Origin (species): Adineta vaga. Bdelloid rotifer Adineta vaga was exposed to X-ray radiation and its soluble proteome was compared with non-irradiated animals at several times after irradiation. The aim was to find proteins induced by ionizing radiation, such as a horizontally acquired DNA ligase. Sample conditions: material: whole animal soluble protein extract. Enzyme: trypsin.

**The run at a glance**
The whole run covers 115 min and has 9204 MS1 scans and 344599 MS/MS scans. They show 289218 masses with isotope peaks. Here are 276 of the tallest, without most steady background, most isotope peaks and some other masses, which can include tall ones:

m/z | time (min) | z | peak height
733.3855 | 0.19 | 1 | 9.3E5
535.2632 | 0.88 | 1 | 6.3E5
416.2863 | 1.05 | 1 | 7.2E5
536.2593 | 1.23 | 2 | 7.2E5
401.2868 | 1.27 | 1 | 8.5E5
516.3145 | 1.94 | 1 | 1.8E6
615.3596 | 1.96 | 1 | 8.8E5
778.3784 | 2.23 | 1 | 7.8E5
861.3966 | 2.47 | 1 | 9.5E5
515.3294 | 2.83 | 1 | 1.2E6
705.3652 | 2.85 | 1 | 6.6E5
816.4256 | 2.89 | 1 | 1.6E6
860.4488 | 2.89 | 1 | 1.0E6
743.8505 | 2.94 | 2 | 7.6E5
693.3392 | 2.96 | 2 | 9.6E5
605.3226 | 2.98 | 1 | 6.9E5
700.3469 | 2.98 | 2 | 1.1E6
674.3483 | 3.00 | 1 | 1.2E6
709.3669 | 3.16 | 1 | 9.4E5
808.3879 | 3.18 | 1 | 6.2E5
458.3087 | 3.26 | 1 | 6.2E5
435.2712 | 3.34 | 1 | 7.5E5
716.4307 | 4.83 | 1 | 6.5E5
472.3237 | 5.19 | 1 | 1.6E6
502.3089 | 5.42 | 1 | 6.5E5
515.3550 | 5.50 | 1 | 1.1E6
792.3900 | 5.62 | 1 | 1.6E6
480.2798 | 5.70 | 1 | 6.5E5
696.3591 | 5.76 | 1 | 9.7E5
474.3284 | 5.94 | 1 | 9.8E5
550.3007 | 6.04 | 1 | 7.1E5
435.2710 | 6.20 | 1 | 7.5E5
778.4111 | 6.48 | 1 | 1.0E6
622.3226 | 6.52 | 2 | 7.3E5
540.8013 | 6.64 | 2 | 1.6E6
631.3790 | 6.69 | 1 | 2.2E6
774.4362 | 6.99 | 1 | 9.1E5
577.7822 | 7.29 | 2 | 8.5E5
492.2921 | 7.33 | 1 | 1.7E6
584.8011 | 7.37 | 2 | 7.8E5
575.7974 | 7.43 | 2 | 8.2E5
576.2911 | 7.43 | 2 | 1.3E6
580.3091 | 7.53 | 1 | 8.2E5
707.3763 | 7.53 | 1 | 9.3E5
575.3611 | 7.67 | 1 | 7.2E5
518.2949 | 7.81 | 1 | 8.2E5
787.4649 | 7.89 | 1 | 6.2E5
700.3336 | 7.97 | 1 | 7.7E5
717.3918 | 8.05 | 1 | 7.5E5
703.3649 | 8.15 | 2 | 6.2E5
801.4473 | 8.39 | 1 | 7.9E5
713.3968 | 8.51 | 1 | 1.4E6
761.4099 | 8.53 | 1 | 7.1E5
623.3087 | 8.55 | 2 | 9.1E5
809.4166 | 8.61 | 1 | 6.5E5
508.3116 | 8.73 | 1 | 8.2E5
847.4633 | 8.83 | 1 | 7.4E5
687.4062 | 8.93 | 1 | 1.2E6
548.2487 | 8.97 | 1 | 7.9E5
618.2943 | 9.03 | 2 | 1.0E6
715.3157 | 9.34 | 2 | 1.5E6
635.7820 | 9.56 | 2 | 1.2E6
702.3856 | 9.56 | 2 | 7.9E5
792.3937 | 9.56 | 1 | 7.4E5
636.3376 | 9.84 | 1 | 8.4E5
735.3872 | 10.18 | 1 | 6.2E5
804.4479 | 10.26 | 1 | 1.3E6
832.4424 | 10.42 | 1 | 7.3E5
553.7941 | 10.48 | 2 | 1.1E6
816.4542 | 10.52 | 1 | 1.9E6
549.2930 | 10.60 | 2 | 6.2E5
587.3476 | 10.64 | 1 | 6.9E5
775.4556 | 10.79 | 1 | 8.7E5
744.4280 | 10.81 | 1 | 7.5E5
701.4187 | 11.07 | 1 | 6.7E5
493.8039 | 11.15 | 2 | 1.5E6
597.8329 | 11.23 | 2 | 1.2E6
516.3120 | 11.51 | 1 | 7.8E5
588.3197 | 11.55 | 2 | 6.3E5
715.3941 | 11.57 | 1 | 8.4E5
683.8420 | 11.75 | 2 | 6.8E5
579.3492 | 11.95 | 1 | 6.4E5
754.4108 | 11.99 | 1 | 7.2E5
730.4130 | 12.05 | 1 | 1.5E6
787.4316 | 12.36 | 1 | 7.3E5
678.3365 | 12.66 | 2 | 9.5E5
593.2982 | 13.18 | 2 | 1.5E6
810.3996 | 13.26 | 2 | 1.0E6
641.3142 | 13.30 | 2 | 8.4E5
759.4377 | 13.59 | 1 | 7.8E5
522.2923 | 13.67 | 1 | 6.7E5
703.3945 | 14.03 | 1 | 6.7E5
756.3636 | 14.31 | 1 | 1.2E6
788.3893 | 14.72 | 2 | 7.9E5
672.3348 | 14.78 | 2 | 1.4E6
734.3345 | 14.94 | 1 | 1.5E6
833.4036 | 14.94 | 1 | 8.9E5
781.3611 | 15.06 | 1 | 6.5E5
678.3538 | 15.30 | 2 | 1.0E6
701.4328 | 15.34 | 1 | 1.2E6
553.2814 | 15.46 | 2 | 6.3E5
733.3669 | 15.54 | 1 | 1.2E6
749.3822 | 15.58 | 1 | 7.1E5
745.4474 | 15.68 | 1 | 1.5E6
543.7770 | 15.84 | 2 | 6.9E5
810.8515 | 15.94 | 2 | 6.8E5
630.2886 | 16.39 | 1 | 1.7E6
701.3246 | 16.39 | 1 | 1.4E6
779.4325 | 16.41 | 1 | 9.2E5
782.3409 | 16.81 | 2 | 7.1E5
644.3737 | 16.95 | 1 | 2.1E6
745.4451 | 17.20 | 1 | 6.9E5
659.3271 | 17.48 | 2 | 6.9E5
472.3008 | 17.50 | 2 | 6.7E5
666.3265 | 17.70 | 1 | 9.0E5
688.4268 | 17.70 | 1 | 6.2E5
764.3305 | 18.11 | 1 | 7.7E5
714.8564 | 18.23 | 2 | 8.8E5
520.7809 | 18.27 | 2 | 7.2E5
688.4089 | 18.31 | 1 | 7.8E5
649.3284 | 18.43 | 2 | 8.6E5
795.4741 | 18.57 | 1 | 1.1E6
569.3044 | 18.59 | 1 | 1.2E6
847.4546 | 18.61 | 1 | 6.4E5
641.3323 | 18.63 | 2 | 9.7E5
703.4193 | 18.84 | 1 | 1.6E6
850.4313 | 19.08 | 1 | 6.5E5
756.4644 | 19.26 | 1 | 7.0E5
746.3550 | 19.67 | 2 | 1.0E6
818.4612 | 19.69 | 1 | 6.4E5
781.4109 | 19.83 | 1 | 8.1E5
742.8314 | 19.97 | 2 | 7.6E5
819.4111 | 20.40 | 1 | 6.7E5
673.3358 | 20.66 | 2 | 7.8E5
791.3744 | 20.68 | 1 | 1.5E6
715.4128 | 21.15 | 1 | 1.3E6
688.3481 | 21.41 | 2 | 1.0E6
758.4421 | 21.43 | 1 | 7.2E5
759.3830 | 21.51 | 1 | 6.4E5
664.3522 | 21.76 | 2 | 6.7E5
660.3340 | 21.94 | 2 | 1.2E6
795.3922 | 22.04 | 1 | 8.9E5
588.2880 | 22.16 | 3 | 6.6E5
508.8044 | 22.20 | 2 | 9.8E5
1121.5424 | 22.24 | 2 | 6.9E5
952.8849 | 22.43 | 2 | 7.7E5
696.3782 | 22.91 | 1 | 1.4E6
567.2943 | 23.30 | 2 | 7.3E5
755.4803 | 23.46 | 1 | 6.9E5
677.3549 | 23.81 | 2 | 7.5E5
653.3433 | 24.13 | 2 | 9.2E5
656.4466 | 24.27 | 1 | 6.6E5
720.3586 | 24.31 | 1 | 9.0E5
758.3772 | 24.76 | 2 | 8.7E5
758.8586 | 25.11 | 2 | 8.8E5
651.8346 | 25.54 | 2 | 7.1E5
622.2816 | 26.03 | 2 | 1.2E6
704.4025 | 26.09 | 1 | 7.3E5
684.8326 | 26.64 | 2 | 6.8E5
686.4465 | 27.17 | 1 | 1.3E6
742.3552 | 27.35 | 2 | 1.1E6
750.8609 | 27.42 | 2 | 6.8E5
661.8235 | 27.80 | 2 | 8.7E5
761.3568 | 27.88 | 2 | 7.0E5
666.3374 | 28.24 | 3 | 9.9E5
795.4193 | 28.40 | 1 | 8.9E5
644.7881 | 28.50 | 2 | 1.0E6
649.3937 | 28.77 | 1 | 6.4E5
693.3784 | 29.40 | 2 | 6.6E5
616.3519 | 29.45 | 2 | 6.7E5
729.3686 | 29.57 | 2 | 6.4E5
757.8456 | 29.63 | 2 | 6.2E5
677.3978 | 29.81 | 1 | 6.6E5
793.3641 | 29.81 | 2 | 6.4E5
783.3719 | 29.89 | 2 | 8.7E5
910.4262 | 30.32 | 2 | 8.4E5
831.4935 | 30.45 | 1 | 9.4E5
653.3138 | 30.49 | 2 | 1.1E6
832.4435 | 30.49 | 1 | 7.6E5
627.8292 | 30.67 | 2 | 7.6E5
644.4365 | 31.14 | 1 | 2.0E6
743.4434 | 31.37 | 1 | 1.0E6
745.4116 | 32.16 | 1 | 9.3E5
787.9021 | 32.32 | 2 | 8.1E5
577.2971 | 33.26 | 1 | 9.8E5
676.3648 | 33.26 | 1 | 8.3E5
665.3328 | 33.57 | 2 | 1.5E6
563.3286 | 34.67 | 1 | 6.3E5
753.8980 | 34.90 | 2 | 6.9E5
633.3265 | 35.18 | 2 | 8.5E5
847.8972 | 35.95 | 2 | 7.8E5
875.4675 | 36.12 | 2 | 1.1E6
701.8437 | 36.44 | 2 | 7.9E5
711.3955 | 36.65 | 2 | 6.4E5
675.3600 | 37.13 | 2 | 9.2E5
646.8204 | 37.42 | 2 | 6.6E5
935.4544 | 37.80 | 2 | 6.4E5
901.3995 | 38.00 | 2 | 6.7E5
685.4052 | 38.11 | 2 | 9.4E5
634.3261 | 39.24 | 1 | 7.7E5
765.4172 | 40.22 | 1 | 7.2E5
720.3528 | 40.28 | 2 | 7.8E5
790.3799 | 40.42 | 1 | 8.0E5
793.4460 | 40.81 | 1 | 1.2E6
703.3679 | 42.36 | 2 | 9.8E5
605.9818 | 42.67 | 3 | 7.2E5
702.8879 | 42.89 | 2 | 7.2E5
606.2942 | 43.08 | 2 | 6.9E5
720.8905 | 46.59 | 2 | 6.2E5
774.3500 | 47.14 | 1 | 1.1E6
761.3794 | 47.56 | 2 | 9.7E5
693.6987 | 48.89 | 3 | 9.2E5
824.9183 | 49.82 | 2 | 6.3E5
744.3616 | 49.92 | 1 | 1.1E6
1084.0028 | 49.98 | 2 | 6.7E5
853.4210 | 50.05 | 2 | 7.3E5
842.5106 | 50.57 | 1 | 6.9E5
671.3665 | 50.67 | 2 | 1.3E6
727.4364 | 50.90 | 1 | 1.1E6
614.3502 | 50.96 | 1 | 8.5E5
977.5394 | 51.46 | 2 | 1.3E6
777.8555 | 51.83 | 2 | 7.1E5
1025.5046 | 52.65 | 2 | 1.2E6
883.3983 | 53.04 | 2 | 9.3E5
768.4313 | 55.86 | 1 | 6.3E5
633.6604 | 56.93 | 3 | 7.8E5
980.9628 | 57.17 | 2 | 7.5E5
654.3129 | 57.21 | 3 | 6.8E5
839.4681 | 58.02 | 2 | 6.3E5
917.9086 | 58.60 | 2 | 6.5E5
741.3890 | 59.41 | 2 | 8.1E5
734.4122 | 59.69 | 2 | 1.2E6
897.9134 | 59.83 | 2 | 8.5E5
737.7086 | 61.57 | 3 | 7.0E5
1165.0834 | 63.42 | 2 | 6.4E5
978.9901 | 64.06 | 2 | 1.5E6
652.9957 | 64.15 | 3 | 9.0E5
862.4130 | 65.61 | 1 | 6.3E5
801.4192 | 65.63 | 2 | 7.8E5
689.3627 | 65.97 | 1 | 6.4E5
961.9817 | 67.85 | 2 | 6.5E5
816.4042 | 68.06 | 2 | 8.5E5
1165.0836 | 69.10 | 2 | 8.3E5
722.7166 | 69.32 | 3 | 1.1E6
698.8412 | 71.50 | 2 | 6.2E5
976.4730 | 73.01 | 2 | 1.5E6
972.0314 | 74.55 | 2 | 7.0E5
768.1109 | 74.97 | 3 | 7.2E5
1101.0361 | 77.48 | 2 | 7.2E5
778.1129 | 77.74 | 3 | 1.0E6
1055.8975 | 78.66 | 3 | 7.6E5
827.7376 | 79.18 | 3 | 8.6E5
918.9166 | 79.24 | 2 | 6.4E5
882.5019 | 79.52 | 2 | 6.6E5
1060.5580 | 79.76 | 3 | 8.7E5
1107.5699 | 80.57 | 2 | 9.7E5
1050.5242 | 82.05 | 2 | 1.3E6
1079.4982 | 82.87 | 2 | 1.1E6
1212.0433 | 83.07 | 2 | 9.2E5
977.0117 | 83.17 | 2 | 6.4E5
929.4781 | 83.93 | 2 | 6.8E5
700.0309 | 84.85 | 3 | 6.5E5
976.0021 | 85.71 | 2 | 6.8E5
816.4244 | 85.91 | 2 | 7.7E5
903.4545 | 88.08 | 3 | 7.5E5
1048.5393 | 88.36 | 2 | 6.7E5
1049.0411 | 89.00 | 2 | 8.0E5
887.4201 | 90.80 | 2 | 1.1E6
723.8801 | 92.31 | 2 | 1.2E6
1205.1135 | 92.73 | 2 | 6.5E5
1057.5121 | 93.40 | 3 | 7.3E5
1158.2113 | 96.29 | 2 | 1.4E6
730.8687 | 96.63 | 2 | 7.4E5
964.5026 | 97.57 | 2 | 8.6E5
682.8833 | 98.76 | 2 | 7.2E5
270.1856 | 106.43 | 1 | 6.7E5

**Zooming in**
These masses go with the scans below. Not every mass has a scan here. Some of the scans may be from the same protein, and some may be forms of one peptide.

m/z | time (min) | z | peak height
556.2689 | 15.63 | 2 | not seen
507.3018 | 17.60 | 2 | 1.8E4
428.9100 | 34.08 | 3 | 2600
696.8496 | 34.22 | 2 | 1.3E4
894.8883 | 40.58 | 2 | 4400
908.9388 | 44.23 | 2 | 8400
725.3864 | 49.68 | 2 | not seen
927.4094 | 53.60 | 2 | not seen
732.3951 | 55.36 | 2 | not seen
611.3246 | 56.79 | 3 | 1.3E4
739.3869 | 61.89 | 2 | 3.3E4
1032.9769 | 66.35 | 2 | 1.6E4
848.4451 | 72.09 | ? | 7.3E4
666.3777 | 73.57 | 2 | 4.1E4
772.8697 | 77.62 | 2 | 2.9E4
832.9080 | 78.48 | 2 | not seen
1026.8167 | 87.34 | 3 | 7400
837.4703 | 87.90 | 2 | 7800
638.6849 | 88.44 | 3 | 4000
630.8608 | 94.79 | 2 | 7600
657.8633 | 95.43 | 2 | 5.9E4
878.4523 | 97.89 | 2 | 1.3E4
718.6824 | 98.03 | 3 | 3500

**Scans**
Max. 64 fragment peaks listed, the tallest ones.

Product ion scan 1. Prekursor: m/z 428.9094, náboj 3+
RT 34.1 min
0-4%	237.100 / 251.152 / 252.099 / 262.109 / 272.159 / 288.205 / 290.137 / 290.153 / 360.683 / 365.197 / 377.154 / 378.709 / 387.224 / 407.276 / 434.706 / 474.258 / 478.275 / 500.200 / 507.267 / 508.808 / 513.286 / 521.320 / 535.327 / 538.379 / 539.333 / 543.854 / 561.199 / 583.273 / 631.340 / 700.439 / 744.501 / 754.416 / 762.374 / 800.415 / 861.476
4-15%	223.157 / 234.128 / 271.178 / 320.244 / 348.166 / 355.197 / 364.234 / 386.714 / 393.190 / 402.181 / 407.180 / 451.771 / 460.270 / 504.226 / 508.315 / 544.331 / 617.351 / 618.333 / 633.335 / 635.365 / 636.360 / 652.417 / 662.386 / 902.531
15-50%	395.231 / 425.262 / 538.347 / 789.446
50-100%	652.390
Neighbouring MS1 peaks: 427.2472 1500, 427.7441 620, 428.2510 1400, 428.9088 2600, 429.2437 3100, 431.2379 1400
Rank 1: [-18.0106]-ESAILHNLHIR
How sure: medium
From: Myosin-VIIa (EDS130_LOCUS20021, A0A814P9B1, Adineta ricciae), if the peptide is right
Fragment ions: y5 = 652.390, y6 2+ = 395.231, y6 = 789.446, y4 = 538.347, y3 = 425.262, y5-NH3 = 635.365, y7 2+ = 451.771, y6-NH3 2+ = 386.714, y8 2+ = 508.315, y7 = 902.531, b6 = 633.335, int(ILH) = 364.234, int(LH-CO) = 223.157, y2-NH3 = 271.178, int(LHN) = 365.197, b5-H2O = 478.275, y2 = 288.205, y9-NH3 2+ = 535.327, int(SAI) = 272.159, b3-H2O = 252.099, y4-NH3 = 521.320, int(LH) = 251.152

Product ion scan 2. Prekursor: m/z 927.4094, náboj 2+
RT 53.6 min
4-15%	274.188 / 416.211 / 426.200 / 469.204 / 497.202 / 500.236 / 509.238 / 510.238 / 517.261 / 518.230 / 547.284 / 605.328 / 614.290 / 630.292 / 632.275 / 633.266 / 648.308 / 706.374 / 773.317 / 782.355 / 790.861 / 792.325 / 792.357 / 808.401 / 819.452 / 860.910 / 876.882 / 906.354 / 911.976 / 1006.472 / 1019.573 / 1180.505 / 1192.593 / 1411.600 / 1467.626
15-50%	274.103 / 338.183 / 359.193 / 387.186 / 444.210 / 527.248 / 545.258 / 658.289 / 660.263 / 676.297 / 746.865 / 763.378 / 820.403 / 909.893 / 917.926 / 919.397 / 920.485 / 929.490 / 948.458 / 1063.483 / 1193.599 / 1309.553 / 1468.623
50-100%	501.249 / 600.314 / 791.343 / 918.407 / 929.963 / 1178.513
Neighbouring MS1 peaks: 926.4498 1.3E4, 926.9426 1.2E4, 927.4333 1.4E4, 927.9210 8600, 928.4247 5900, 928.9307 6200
Rank 1: TGDLGVMDDQGYVYYR selected as M+2
How sure: fairly high
From: Uncharacterized protein (XAT740_LOCUS6741, A0A813XTA2, Adineta ricciae)
Fragment ions: y3 = 501.249, y4 = 600.314, y9 = 1178.513, b3 = 274.103, y6 = 820.403, y7 = 948.458, y2 = 338.183, y8 = 1063.483, b4 = 387.186, b5 = 444.210, a4 = 359.193, y5 = 763.378, y10 = 1309.553, b5-H2O = 426.200, a5 = 416.211

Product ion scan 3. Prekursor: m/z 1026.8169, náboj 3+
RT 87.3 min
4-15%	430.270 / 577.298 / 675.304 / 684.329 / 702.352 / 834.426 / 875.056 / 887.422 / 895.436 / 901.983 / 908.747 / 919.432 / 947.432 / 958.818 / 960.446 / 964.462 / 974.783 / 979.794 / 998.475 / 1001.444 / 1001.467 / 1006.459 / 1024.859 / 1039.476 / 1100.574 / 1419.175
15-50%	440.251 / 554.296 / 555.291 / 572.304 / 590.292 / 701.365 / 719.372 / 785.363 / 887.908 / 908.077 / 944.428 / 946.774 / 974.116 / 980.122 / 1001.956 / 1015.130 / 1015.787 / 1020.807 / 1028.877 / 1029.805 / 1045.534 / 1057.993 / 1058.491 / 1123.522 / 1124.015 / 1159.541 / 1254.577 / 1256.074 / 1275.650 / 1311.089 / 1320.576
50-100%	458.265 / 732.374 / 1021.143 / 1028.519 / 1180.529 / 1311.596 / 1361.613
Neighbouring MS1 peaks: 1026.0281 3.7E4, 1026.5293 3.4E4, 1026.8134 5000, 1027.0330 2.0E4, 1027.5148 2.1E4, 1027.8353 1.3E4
Rank 1: AATLTNFNMLNNNFHLCYTYPELMSR
How sure: fairly high
From: Uncharacterized protein (XAT740_LOCUS6741, A0A813XTA2, Adineta ricciae)
Fragment ions: precursor-NH3 3+ = 1021.143, y19 2+ = 1180.529, y21 2+ 13C = 1311.596, y6 = 732.374, y22 2+ = 1361.613, b5 = 458.265, b6 = 572.304, y17 2+ 13C = 1058.491, b7 = 719.372, y18 2+ 13C = 1124.015, precursor-H2O 3+ = 1020.807, b5-H2O = 440.251, b7-H2O = 701.365, y15 2+ = 944.428, y21 2+ = 1311.089, y18 2+ = 1123.522, y17 2+ = 1057.993, b6-H2O = 554.296, y9 = 1159.541, b17 2+ = 960.446, b7-NH3 = 702.352, b9-NH3 = 947.432, y7 = 895.436, y14 2+ = 887.422, b9 = 964.462, y16 2+ = 1001.444

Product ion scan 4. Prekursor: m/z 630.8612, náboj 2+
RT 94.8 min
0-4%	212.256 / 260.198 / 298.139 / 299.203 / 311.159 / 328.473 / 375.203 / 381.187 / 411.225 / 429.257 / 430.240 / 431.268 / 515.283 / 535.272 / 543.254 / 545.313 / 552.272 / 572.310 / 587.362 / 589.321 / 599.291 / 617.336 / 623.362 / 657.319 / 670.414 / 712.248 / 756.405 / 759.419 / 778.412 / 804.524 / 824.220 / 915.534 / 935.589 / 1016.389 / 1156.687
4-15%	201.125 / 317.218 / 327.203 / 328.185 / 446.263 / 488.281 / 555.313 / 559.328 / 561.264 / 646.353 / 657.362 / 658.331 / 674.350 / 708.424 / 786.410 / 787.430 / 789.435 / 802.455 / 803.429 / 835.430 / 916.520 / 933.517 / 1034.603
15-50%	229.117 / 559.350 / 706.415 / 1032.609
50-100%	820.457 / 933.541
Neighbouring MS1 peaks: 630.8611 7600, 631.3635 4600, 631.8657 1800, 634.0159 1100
Rank 1: DLVINFLEGLK
How sure: high
From: Myosin-VIIa (EDS130_LOCUS20021, A0A814P9B1, Adineta ricciae)
Fragment ions: y8 = 933.541, y7 = 820.457, y9 = 1032.609, y6 = 706.415, y5 = 559.350, b2 = 229.117, b3 = 328.185, a2 = 201.125, y3 = 317.218, y4 = 446.263, y8-NH3 = 916.520, int(VIN) = 327.203, y7-NH3 = 803.429, b5 = 555.313, y7-H2O = 802.455, y2 = 260.198, y8-H2O = 915.534, int(INF) = 375.203

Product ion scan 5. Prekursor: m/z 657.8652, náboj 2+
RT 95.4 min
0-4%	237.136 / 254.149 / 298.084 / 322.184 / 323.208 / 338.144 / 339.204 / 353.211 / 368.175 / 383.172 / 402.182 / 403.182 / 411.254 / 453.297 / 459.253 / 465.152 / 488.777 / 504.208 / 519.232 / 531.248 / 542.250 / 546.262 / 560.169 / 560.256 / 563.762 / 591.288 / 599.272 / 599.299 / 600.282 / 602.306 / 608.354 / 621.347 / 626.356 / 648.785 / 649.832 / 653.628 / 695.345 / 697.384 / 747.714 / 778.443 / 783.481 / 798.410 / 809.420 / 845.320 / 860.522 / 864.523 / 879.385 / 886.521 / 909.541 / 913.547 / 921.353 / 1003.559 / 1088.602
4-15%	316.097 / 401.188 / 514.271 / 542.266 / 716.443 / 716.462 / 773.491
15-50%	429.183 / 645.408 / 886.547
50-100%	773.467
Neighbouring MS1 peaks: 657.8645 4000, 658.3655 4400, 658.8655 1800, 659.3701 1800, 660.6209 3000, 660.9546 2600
Rank 1: C[+39.9949]TALIGAPIIFR
How sure: medium
From: Uncharacterized protein (XAT740_LOCUS6741, A0A813XTA2, Adineta ricciae), if the peptide is right
Fragment ions: y7 = 773.467, y5 = 645.408, y8 = 886.547, b4 = 429.183, a4 = 401.188, y6 = 716.443, b3 = 316.097, b5 = 542.266, a5 = 514.271, int(IGAP) = 339.204, b3-H2O = 298.084, y2 = 322.184

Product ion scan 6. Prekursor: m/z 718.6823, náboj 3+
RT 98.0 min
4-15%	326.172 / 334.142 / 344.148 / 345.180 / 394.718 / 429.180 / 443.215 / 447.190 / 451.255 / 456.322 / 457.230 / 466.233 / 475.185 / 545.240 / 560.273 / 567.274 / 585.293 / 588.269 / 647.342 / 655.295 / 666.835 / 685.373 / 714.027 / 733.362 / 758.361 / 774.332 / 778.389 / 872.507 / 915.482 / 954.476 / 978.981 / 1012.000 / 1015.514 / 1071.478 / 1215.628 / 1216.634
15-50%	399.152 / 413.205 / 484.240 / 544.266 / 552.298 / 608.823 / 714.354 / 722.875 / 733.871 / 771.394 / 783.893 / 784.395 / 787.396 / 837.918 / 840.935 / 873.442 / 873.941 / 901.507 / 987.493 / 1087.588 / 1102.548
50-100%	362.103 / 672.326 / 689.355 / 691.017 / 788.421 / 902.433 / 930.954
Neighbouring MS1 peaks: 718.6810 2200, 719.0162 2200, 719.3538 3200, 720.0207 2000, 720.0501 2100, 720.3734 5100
Rank 1: MDDLLTSYISLMVQTMHR
How sure: high
From: Myosin-VIIa (EDS130_LOCUS20021, A0A814P9B1, Adineta ricciae)
Fragment ions: b3 = 362.103, y5 = 672.326, y7 = 902.433, y6 = 771.394, y9 = 1102.548, y13 2+ = 783.893, y4 = 544.266, y10 13C = 1216.634, a4 = 447.190, y10 = 1215.628, b4 = 475.185, y8 = 1015.514, y5-NH3 = 655.295, y3 = 443.215, y17 2+ = 1012.000, int(DDLL) = 457.230, a5 = 560.273, b5 = 588.269, y12 2+ = 733.362, y16 2+ = 954.476

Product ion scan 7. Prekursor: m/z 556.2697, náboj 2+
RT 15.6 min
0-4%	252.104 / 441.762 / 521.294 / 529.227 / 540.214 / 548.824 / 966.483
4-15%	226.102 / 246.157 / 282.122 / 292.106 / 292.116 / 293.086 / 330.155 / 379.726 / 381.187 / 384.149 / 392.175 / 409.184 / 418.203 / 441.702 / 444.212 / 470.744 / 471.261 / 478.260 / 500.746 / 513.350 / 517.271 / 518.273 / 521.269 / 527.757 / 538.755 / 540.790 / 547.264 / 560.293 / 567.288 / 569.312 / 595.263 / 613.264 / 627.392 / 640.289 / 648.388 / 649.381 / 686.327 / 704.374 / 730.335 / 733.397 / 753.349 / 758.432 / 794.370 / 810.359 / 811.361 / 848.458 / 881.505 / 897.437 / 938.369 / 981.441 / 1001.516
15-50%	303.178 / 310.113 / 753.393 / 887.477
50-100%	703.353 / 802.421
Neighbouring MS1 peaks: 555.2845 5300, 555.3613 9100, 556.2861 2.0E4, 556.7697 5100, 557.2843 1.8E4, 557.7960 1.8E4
Rank 1: GDHVWVDQR
How sure: high
From: Myosin-VIIa (EDS130_LOCUS20021, A0A814P9B1, Adineta ricciae)
Fragment ions: y5 = 703.353, y6 = 802.421, b3 = 310.113, y2 = 303.178, b4 = 409.184, a3 = 282.122, y4 = 517.271, b5 = 595.263, precursor-H2O 2+ = 547.264, y3 = 418.203, b3-H2O = 292.106, a4 = 381.187, y8 2+ = 527.757, y5-NH3 = 686.327

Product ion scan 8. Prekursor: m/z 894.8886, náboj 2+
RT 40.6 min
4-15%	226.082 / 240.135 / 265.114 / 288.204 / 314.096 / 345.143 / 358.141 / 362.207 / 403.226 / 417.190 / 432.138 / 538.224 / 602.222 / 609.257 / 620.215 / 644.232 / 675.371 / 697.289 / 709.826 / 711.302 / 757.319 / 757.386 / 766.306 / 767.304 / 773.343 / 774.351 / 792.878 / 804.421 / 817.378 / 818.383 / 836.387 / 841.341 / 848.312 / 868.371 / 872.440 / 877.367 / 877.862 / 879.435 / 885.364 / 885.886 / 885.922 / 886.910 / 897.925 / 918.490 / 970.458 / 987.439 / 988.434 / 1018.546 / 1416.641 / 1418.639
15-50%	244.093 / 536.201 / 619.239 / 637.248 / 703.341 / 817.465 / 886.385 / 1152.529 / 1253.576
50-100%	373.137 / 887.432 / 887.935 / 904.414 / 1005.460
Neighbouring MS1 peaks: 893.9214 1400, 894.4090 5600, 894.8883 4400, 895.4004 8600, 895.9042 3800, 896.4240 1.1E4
Rank 1: NEEYTFTSNNADDIR
How sure: high
From: Myosin-VIIa (EDS130_LOCUS20021, A0A814P9B1, Adineta ricciae)
Fragment ions: y9 = 1005.460, y8 = 904.414, b3 = 373.137, b4 = 536.201, y10 = 1152.529, y11 = 1253.576, b5 = 637.248, b2 = 244.093, y6 = 703.341, b5-H2O = 619.239, b7 = 885.364, y7 = 817.378, b6-H2O = 766.306, y3 = 403.226, y12 = 1416.641, y9-NH3 = 988.434, a3 = 345.143, y2 = 288.204, b5-NH3 = 620.215, b2-H2O = 226.082, precursor-H2O 2+ = 885.886, y13 2+ = 773.343

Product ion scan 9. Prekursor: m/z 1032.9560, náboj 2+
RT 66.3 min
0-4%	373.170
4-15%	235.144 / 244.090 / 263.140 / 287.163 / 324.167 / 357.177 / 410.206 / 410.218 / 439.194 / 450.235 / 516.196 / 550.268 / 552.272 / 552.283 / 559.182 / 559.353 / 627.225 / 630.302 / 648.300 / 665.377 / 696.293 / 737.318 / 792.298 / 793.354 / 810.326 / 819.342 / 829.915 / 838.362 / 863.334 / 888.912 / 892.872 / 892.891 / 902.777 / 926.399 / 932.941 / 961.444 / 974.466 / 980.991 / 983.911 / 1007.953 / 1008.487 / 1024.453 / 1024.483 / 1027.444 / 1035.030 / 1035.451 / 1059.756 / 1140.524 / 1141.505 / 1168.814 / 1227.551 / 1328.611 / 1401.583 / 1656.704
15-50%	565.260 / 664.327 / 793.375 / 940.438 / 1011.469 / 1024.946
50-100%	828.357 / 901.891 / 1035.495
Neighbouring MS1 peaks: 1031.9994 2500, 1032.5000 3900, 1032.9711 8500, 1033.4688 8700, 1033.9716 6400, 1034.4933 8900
Rank 1: VYFPDDTSEAFEVDSSTR
How sure: high
From: Myosin-VIIa (EDS130_LOCUS20021, A0A814P9B1, Adineta ricciae)
Fragment ions: y15 2+ = 828.357, y16 2+ = 901.891, y5 = 565.260, y9 = 1011.469, y8 = 940.438, y6 = 664.327, y7 = 793.375, b3 = 410.206, y11 = 1227.551, a2 = 235.144, y4 = 450.235, b7 = 838.362, int(PDDTS) = 516.196, b2 = 263.140, y15-H2O 2+ = 819.342, precursor-NH3 2+ = 1024.453, b6 = 737.318, y12 = 1328.611, y10 = 1140.524, b12 = 1401.583, y16-H2O 2+ = 892.891

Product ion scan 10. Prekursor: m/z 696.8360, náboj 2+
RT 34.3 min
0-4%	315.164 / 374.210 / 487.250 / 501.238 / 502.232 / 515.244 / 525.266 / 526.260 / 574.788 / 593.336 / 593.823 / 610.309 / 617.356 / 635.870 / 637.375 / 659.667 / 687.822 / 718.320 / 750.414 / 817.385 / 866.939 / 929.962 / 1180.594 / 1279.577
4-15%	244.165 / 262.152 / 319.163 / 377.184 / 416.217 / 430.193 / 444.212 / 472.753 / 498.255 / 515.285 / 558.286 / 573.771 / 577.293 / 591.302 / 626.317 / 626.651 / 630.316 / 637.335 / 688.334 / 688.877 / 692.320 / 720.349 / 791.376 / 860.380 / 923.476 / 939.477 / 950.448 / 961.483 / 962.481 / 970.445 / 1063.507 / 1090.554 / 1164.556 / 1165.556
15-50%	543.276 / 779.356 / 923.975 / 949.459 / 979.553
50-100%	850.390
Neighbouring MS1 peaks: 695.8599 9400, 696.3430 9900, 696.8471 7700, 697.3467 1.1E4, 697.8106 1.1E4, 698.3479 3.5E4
Rank 1: IDTNVASDSIDSR
How sure: high
From: Ig-like domain-containing protein (QVE165_LOCUS21253, A0A814QE23, Adineta steineri)
Fragment ions: y8 = 850.390, y7 = 779.356, b5 = 543.276, y9 = 949.459, b4 = 444.212, a4 = 416.217, y5 = 577.293, y6 = 692.320, int(DTNV) = 430.193, y2 = 262.152, y11 13C = 1165.556, y10 = 1063.507, a5 = 515.285, y11 = 1164.556, y11-H2O 2+ = 573.771, y3 = 377.184, precursor-NH3 2+ = 688.334, precursor-H2O 2+ = 687.822, b5-H2O = 525.266, b5-NH3 = 526.260, y12 = 1279.577

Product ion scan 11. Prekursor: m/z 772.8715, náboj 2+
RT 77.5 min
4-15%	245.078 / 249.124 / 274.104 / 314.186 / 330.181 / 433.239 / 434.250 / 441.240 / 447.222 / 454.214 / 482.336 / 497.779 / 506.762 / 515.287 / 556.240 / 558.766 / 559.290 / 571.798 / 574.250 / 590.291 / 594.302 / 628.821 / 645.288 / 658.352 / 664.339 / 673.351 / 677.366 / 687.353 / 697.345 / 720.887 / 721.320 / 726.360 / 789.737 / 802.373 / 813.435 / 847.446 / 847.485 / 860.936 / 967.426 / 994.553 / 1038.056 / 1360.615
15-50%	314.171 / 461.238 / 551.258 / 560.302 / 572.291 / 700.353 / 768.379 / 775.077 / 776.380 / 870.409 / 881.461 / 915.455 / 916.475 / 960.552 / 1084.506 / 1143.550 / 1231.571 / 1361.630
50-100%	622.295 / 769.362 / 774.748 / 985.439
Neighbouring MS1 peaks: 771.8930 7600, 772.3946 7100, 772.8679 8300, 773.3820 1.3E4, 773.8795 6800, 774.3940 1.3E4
Rank 1: ELAFVNEKC[+57.0215]FC[+57.0215]K
How sure: very low
From: Uncharacterized protein (EDS130_LOCUS19687, A0A814NKP0, Adineta ricciae), if the peptide is right
Fragment ions: y7 = 985.439, y8 = 1084.506, b5 = 560.302, b3 = 314.171, b4 = 461.238, y9 = 1231.571, y3 = 454.214, y7-H2O = 967.426

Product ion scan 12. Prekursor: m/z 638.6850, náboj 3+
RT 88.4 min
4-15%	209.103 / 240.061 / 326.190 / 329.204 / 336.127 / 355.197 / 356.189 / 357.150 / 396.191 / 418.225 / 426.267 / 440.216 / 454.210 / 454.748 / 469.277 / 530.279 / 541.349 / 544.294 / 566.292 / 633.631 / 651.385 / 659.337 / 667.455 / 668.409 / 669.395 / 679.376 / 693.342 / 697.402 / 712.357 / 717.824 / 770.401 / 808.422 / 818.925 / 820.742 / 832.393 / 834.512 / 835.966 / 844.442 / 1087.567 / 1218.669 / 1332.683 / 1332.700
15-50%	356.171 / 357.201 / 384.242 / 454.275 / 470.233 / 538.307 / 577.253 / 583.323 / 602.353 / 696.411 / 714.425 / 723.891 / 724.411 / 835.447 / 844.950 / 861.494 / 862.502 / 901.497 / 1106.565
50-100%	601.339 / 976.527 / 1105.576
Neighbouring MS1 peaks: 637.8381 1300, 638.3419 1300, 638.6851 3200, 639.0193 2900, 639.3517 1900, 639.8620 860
Rank 1: LLGGQINLEDFIFAHVK
How sure: high
From: PDZ domain-containing protein (EDS130_LOCUS36568, A0A814RKX7, Adineta ricciae)
Fragment ions: y5 = 601.339, y9 = 1105.576, y8 = 976.527, y6 = 714.425, b7 = 696.411, y4 = 454.275, y7 = 861.494, y15 2+ 13C = 844.950, int(FAH) = 356.171, y15-H2O 2+ = 835.447, a7 = 668.409, y14 3+ = 544.294, b7-NH3 = 679.376, y15 2+ = 844.442, y6-NH3 = 697.402, y9-H2O = 1087.567, y11 = 1332.700, b5 = 469.277, y10 = 1218.669

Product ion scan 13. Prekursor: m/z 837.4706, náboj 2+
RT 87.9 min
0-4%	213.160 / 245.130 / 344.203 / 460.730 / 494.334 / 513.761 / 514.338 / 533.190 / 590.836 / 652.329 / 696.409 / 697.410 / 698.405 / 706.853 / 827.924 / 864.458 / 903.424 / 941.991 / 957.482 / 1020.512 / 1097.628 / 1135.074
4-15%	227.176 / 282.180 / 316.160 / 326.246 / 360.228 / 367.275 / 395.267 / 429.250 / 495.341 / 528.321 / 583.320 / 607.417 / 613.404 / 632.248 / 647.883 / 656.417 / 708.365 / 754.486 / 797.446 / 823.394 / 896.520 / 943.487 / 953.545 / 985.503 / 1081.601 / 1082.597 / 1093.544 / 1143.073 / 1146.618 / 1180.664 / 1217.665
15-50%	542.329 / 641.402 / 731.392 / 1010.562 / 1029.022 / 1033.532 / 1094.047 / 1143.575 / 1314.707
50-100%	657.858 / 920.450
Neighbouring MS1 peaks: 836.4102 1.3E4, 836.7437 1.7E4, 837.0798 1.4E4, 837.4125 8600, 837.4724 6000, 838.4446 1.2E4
Rank 1: VIFPAILPDTLATM[+15.9949]R
How sure: high
From: a variant or close relative of Uncharacterized protein (XAT740_LOCUS6741, A0A813XTA2, Adineta ricciae)
Fragment ions: y8 = 920.450, y12 2+ = 657.858, y13 2+ = 731.392, y9 = 1033.532, y12 = 1314.707, b6 = 641.402, int(PAIL) = 395.267, int(PAI) = 282.180, y10 = 1146.618, y6 = 708.365, b3 = 360.228, int(IFPA) = 429.250, b5 = 528.321, b7 = 754.486, y7 = 823.394, y11 = 1217.665, a6 = 613.404, b2 = 213.160, y8 2+ = 460.730, int(FP) = 245.130, y8-NH3 = 903.424
Further peaks fit a co-eluting peptide: IIVESSNDVC[+57.0215]TIVAGGVTLHEAVK (3+, m/z 837.78): b2 = 227.176, b3 = 326.246, y5 = 583.320, y6 = 696.409, y7 = 797.446, y8 = 896.520, y9 = 953.545, b9 = 957.482, y10 = 1010.562, y11 = 1081.601, y12 = 1180.664

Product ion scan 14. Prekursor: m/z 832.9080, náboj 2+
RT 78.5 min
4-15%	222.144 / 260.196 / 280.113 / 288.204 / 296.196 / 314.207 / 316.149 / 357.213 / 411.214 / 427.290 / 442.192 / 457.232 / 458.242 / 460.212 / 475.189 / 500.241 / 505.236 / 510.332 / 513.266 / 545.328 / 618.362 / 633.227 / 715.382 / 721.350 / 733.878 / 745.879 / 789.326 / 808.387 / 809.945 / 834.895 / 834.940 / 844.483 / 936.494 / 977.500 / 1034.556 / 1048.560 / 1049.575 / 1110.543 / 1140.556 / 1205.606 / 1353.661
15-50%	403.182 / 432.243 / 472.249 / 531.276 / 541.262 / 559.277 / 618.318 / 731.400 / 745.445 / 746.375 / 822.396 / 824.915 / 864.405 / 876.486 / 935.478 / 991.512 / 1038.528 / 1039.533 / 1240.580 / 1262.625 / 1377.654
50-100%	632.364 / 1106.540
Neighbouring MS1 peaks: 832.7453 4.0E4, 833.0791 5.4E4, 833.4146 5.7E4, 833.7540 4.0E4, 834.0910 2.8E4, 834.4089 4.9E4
Rank 1: SSIDGVDDMISLGDLK
How sure: high
From: Myosin-VIIa (EDS130_LOCUS20021, A0A814P9B1, Adineta ricciae)
Fragment ions: y6 = 632.364, y10 = 1106.540, a6 = 531.276, y7 = 745.445, b6-H2O = 541.262, b4 = 403.182, b6 = 559.277, y12 = 1262.625, y4 = 432.243, y8 = 876.486, y13 = 1377.654, y14 2+ 13C = 746.375, y9 = 991.512, b8 = 789.326, b5-H2O = 442.192, y5 = 545.328, y2 = 260.196, y14 2+ = 745.879, y11 = 1205.606, int(ISL-H2O) = 296.196, int(ISL) = 314.207, y3-H2O = 357.213, int(SID) = 316.149

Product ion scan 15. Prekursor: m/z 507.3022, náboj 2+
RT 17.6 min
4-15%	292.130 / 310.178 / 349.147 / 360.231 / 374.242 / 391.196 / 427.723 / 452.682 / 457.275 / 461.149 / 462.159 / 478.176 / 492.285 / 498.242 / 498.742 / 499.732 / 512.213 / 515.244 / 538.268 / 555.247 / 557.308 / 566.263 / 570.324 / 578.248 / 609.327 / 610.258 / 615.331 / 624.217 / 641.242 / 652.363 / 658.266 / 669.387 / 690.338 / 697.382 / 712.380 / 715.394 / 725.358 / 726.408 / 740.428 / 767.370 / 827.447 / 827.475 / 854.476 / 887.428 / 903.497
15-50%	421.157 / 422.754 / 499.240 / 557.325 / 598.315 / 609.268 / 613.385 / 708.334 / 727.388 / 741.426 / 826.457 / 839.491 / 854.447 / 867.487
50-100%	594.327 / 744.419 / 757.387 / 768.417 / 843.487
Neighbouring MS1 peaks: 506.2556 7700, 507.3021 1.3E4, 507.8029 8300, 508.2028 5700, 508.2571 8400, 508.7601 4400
Rank 1: GLVMRPNVK
How sure: high
From: Uncharacterized protein (XAT740_LOCUS6741, A0A813XTA2, Adineta ricciae)
Fragment ions: y6 = 744.419, y7 = 843.487, b7 = 768.417, a8 = 839.491, y5 = 613.385, y6-NH3 = 727.388, b8 = 867.487, y7-NH3 = 826.457, b5 = 557.325, y4 = 457.275, y3 = 360.231, a7 = 740.428

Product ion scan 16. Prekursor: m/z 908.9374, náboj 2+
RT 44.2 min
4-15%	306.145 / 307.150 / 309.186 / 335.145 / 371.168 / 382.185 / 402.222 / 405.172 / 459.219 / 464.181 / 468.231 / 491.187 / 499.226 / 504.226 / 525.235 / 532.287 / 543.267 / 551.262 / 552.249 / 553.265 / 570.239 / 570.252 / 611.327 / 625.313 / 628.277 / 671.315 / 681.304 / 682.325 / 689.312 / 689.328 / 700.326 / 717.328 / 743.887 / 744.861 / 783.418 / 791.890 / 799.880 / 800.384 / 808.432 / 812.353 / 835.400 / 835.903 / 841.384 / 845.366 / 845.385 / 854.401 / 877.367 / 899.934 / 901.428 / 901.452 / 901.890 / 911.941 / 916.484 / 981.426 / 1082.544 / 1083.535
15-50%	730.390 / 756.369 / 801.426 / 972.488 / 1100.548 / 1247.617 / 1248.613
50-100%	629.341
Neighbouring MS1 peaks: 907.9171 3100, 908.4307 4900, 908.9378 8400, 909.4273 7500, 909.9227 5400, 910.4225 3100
Rank 1: FASTYFQGNATPHFTK
How sure: high
From: a variant or close relative of Myosin-VIIa (EDS130_LOCUS20021, A0A814P9B1, Adineta ricciae)
Fragment ions: y5 = 629.341, y9 = 972.488, y6 = 730.390, y13 2+ = 756.369, y11 13C = 1248.613, y10 = 1100.548, y11 = 1247.617, y7 = 801.426, y14 2+ 13C = 800.384, int(PHF) = 382.185, b6 = 717.328, b7 = 845.385, precursor-H2O 2+ = 899.934, y15 2+ 13C = 835.903, int(QGNA) = 371.168, y14 2+ = 799.880, y5-H2O = 611.327, y7-H2O = 783.418, y15 2+ = 835.400, y10-H2O = 1082.544, y4 = 532.287, a6 = 689.328, b5 = 570.252, b5-H2O = 552.249, b3 = 306.145

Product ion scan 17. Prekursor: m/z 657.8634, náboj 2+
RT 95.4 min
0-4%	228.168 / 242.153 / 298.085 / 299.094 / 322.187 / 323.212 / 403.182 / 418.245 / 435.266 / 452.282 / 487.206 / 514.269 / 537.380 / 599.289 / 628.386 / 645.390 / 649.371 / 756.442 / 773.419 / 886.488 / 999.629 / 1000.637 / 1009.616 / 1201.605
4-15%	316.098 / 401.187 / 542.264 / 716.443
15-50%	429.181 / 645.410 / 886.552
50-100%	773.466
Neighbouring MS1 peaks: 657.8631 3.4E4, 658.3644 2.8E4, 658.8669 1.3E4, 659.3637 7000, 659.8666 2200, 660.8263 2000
Rank 1: C[+39.9949]TALIGAPIIFR
How sure: medium
From: Uncharacterized protein (XAT740_LOCUS6741, A0A813XTA2, Adineta ricciae), if the peptide is right
Fragment ions: y7 = 773.466, y8 = 886.552, b4 = 429.181, y5 = 645.410, a4 = 401.187, b3 = 316.098, y6 = 716.443, b5 = 542.264, b3-H2O = 298.085, a5 = 514.269, b6 = 599.289, y3-NH3 = 418.245, y5-NH3 = 628.386, y7-NH3 = 756.442, y9 = 999.629, y2 = 322.187, y3 = 435.266

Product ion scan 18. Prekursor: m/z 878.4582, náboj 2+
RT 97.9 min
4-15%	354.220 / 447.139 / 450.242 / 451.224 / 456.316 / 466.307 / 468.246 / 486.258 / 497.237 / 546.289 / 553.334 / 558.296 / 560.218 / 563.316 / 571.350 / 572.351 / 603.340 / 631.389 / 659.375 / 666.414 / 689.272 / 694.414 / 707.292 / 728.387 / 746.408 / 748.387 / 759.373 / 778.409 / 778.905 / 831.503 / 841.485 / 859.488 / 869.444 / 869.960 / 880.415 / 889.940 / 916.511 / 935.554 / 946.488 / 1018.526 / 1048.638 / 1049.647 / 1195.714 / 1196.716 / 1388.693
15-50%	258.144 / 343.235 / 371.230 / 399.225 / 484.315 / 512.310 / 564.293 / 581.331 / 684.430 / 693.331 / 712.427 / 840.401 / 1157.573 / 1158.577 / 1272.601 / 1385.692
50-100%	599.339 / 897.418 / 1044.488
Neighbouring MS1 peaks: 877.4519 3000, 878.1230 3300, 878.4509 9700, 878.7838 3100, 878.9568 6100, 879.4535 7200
Rank 1: SLGILDIFGFENFQR
How sure: high
From: Myosin-VIIa (EDS130_LOCUS20021, A0A814P9B1, Adineta ricciae)
Fragment ions: y7 = 897.418, y8 = 1044.488, b6 = 599.339, b4 = 371.230, y10 = 1272.601, a4 = 343.235, b3 = 258.144, b7 = 712.427, y5 = 693.331, y6 = 840.401, b5 = 484.315, b6-H2O = 581.331, a7 = 684.430, y9 13C = 1158.577, y11 = 1385.692, y4 = 564.293, int(GILD) = 399.225, y9 = 1157.573, b8 = 859.488, b7-H2O = 694.414, b5-H2O = 466.307, a5 = 456.316, precursor-NH3 2+ = 869.960, b9 = 916.511, b8-H2O = 841.485, a8 = 831.503, y13 2+ 13C = 778.905, precursor-H2O 2+ = 869.444, y13 2+ = 778.409, y3 = 450.242

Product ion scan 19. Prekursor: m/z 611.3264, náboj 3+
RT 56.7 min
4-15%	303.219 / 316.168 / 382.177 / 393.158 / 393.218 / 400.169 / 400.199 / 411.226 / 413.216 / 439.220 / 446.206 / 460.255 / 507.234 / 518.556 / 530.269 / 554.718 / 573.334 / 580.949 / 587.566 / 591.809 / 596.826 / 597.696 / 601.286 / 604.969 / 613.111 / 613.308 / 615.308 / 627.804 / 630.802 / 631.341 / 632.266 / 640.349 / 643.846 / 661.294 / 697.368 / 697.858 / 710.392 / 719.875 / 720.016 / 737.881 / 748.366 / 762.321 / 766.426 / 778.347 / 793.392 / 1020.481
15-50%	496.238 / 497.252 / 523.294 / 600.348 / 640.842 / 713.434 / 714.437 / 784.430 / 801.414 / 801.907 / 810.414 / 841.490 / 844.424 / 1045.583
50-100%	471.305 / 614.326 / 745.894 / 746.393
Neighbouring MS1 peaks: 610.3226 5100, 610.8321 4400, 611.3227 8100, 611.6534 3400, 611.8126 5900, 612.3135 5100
Rank 1: LVEPNSFGFQIEPAKR
How sure: high
From: PDZ domain-containing protein (EDS130_LOCUS36568, A0A814RKX7, Adineta ricciae)
Fragment ions: y13 2+ 13C = 746.393, y13 2+ = 745.894, y4 = 471.305, y9 = 1045.583, y14-NH3 2+ = 801.907, y5 = 600.348, y7 = 841.490, y14-H2O 2+ = 801.414, y14 2+ = 810.414, y9 2+ = 523.294, y6 = 713.434, b8 = 844.424, y11-H2O 2+ = 631.341, y10 2+ = 596.826, y11 2+ = 640.349, int(IEPA) = 411.226, y12 2+ = 697.368, int(PNSF) = 446.206, y2 = 303.219

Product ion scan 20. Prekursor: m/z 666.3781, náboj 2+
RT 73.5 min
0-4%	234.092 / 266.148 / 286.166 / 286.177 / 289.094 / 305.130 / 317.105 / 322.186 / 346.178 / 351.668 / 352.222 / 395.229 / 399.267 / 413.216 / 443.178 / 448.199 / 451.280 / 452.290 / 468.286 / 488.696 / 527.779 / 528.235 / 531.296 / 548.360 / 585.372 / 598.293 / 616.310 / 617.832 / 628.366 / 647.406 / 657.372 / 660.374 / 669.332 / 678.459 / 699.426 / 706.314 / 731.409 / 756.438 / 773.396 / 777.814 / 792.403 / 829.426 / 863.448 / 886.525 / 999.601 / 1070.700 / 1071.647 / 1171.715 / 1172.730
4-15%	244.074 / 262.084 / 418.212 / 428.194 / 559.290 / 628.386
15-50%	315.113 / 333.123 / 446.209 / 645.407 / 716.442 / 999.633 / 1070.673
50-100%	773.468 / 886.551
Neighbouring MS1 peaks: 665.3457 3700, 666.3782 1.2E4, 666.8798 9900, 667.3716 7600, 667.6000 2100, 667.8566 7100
Rank 1: C[+57.0215]TALIGAPIIFR
How sure: high
From: Uncharacterized protein (XAT740_LOCUS6741, A0A813XTA2, Adineta ricciae)
Fragment ions: y7 = 773.468, y8 = 886.551, y5 = 645.407, b3 = 333.123, b4 = 446.209, y6 = 716.442, b3-H2O = 315.113, y9 = 999.633, y10 = 1070.673, a4 = 418.212, y5-NH3 = 628.386, b2 = 262.084, b4-H2O = 428.194, b5 = 559.290, b2-H2O = 244.074, a2 = 234.092, y7-NH3 = 756.438, a5 = 531.296, precursor-H2O 2+ = 657.372, y6-NH3 = 699.426, y11 = 1171.715, b7-H2O = 669.332, b6-H2O = 598.293, y4 = 548.360, b6 = 616.310, a3 = 305.130, y2 = 322.186, int(TAL) = 286.177

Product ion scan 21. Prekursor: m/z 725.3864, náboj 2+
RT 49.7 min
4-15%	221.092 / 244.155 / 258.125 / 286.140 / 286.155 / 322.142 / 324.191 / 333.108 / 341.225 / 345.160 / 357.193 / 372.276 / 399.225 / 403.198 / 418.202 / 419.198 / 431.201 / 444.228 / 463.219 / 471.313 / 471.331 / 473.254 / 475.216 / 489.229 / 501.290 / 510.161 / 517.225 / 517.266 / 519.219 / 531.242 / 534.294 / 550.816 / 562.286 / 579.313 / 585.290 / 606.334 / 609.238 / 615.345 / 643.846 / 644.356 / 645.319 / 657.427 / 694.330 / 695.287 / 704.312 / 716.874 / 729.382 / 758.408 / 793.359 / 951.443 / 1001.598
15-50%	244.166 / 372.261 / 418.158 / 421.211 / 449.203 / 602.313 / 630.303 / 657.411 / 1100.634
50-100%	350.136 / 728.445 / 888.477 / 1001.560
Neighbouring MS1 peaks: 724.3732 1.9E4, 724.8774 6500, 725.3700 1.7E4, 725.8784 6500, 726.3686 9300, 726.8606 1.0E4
Rank 1: YGEVLC[+57.0215]AWVKPK
How sure: high
From: Uncharacterized protein (XAT740_LOCUS6741, A0A813XTA2, Adineta ricciae)
Fragment ions: b3 = 350.136, y7 = 888.477, y8 = 1001.560, y6 = 728.445, y3 = 372.261, b4 = 449.203, y5 = 657.411, int(C[+57.0215]AW) = 418.158, y9 = 1100.634, a4 = 421.211, y2 = 244.166, int(GEV) = 286.140, a5 = 534.294, b2 = 221.092, y10 2+ = 615.345, int(GEVL) = 399.225, y4 = 471.331, y11 2+ = 643.846, a3 = 322.142, int(C[+57.0215]AWV) = 517.225, int(AWV) = 357.193, b5 = 562.286, int(LC[+57.0215]AW) = 531.242, int(VLC[+57.0215]A) = 444.228, y9 2+ = 550.816, int(AW) = 258.125, y8 2+ = 501.290, precursor-NH3 2+ = 716.874, y10-H2O 2+ = 606.334, b7 = 793.359, int(WV) = 286.155, b6-H2O = 704.312, b4-H2O = 431.201, int(LC[+57.0215]A) = 345.160

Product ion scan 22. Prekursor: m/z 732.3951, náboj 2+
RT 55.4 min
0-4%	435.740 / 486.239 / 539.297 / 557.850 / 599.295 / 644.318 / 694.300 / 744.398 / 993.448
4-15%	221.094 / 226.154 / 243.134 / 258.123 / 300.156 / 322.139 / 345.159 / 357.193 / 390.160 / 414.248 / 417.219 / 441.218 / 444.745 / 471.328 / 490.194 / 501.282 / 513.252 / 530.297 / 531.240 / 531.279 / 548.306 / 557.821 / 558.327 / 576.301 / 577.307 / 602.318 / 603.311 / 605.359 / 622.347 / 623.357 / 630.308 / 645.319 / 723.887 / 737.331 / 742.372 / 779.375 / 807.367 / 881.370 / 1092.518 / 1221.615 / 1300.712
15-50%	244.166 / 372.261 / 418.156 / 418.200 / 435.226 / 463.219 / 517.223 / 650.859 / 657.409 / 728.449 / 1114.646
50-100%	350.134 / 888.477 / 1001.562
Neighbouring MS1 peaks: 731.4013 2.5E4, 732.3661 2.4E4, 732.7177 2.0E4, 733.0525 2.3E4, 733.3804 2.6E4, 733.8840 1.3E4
Rank 1: not identified

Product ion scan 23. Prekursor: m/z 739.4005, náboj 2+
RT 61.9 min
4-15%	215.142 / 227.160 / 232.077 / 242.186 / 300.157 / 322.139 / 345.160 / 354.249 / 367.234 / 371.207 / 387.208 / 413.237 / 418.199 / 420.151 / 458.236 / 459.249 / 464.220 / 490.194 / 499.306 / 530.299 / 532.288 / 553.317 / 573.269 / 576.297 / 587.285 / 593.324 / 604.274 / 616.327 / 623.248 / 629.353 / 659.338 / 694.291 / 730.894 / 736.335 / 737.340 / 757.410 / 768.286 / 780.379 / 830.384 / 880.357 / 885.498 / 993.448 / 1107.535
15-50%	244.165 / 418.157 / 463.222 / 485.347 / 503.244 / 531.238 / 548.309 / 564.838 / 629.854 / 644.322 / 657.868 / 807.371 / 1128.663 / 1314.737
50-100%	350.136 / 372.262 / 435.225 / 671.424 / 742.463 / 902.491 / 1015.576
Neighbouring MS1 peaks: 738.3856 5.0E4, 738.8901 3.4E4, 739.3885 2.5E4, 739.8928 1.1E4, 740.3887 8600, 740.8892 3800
Rank 1: unidentified

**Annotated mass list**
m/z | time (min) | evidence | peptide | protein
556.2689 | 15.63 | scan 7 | GDHVWVDQR | Myosin-VIIa (A0A814P9B1)
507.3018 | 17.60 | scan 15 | GLVMRPNVK | Uncharacterized protein (A0A813XTA2)
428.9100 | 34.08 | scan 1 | [-18.0106]-ESAILHNLHIR (uncertain) | Myosin-VIIa (A0A814P9B1), if the peptide is right
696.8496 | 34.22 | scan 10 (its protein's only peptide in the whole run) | IDTNVASDSIDSR | Ig-like domain-containing protein (A0A814QE23) (rests on one peptide)
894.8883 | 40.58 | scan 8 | NEEYTFTSNNADDIR | Myosin-VIIa (A0A814P9B1)
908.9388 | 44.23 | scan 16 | FASTYFQGNATPHFTK | a variant or close relative of Myosin-VIIa (A0A814P9B1)
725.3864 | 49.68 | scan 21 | YGEVLC[+57.0215]AWVKPK | Uncharacterized protein (A0A813XTA2)
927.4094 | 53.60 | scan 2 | TGDLGVMDDQGYVYYR selected as M+2 | Uncharacterized protein (A0A813XTA2)
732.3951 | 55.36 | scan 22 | no label | -
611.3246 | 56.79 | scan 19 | LVEPNSFGFQIEPAKR | PDZ domain-containing protein (A0A814RKX7)
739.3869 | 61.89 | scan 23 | no label | -
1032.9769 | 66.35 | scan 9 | VYFPDDTSEAFEVDSSTR | Myosin-VIIa (A0A814P9B1)
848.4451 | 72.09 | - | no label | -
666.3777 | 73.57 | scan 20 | C[+57.0215]TALIGAPIIFR | Uncharacterized protein (A0A813XTA2)
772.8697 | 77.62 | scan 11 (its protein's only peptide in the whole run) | ELAFVNEKC[+57.0215]FC[+57.0215]K (only a guess) | Uncharacterized protein (A0A814NKP0), if the peptide is right (rests on one peptide)
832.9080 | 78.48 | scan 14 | SSIDGVDDMISLGDLK | Myosin-VIIa (A0A814P9B1)
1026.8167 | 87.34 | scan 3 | AATLTNFNMLNNNFHLCYTYPELMSR | Uncharacterized protein (A0A813XTA2)
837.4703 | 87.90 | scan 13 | VIFPAILPDTLATM[+15.9949]R | a variant or close relative of Uncharacterized protein (A0A813XTA2)
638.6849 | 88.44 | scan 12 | LLGGQINLEDFIFAHVK | PDZ domain-containing protein (A0A814RKX7)
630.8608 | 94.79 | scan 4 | DLVINFLEGLK | Myosin-VIIa (A0A814P9B1)
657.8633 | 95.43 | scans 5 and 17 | C[+39.9949]TALIGAPIIFR (uncertain) | Uncharacterized protein (A0A813XTA2), if the peptide is right
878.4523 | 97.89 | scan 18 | SLGILDIFGFENFQR | Myosin-VIIa (A0A814P9B1)
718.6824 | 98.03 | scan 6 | MDDLLTSYISLMVQTMHR | Myosin-VIIa (A0A814P9B1)

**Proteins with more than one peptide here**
- Scans 2, 3, 13, 15, 20 and 21: 6 peptides of Uncharacterized protein (XAT740_LOCUS6741, A0A813XTA2, Adineta ricciae) or of its close relatives. Scans 5 and 17 may belong here too.
- Scans 4, 6, 7, 8, 9, 14, 16 and 18: 8 peptides of Myosin-VIIa (EDS130_LOCUS20021, A0A814P9B1, Adineta ricciae) or of its close relatives. Scan 1 may belong here too.
- Scans 12 and 19: 2 peptides of PDZ domain-containing protein (EDS130_LOCUS36568, A0A814RKX7, Adineta ricciae). These scans cover residues 121-137 and 221-236 of its 362 residues.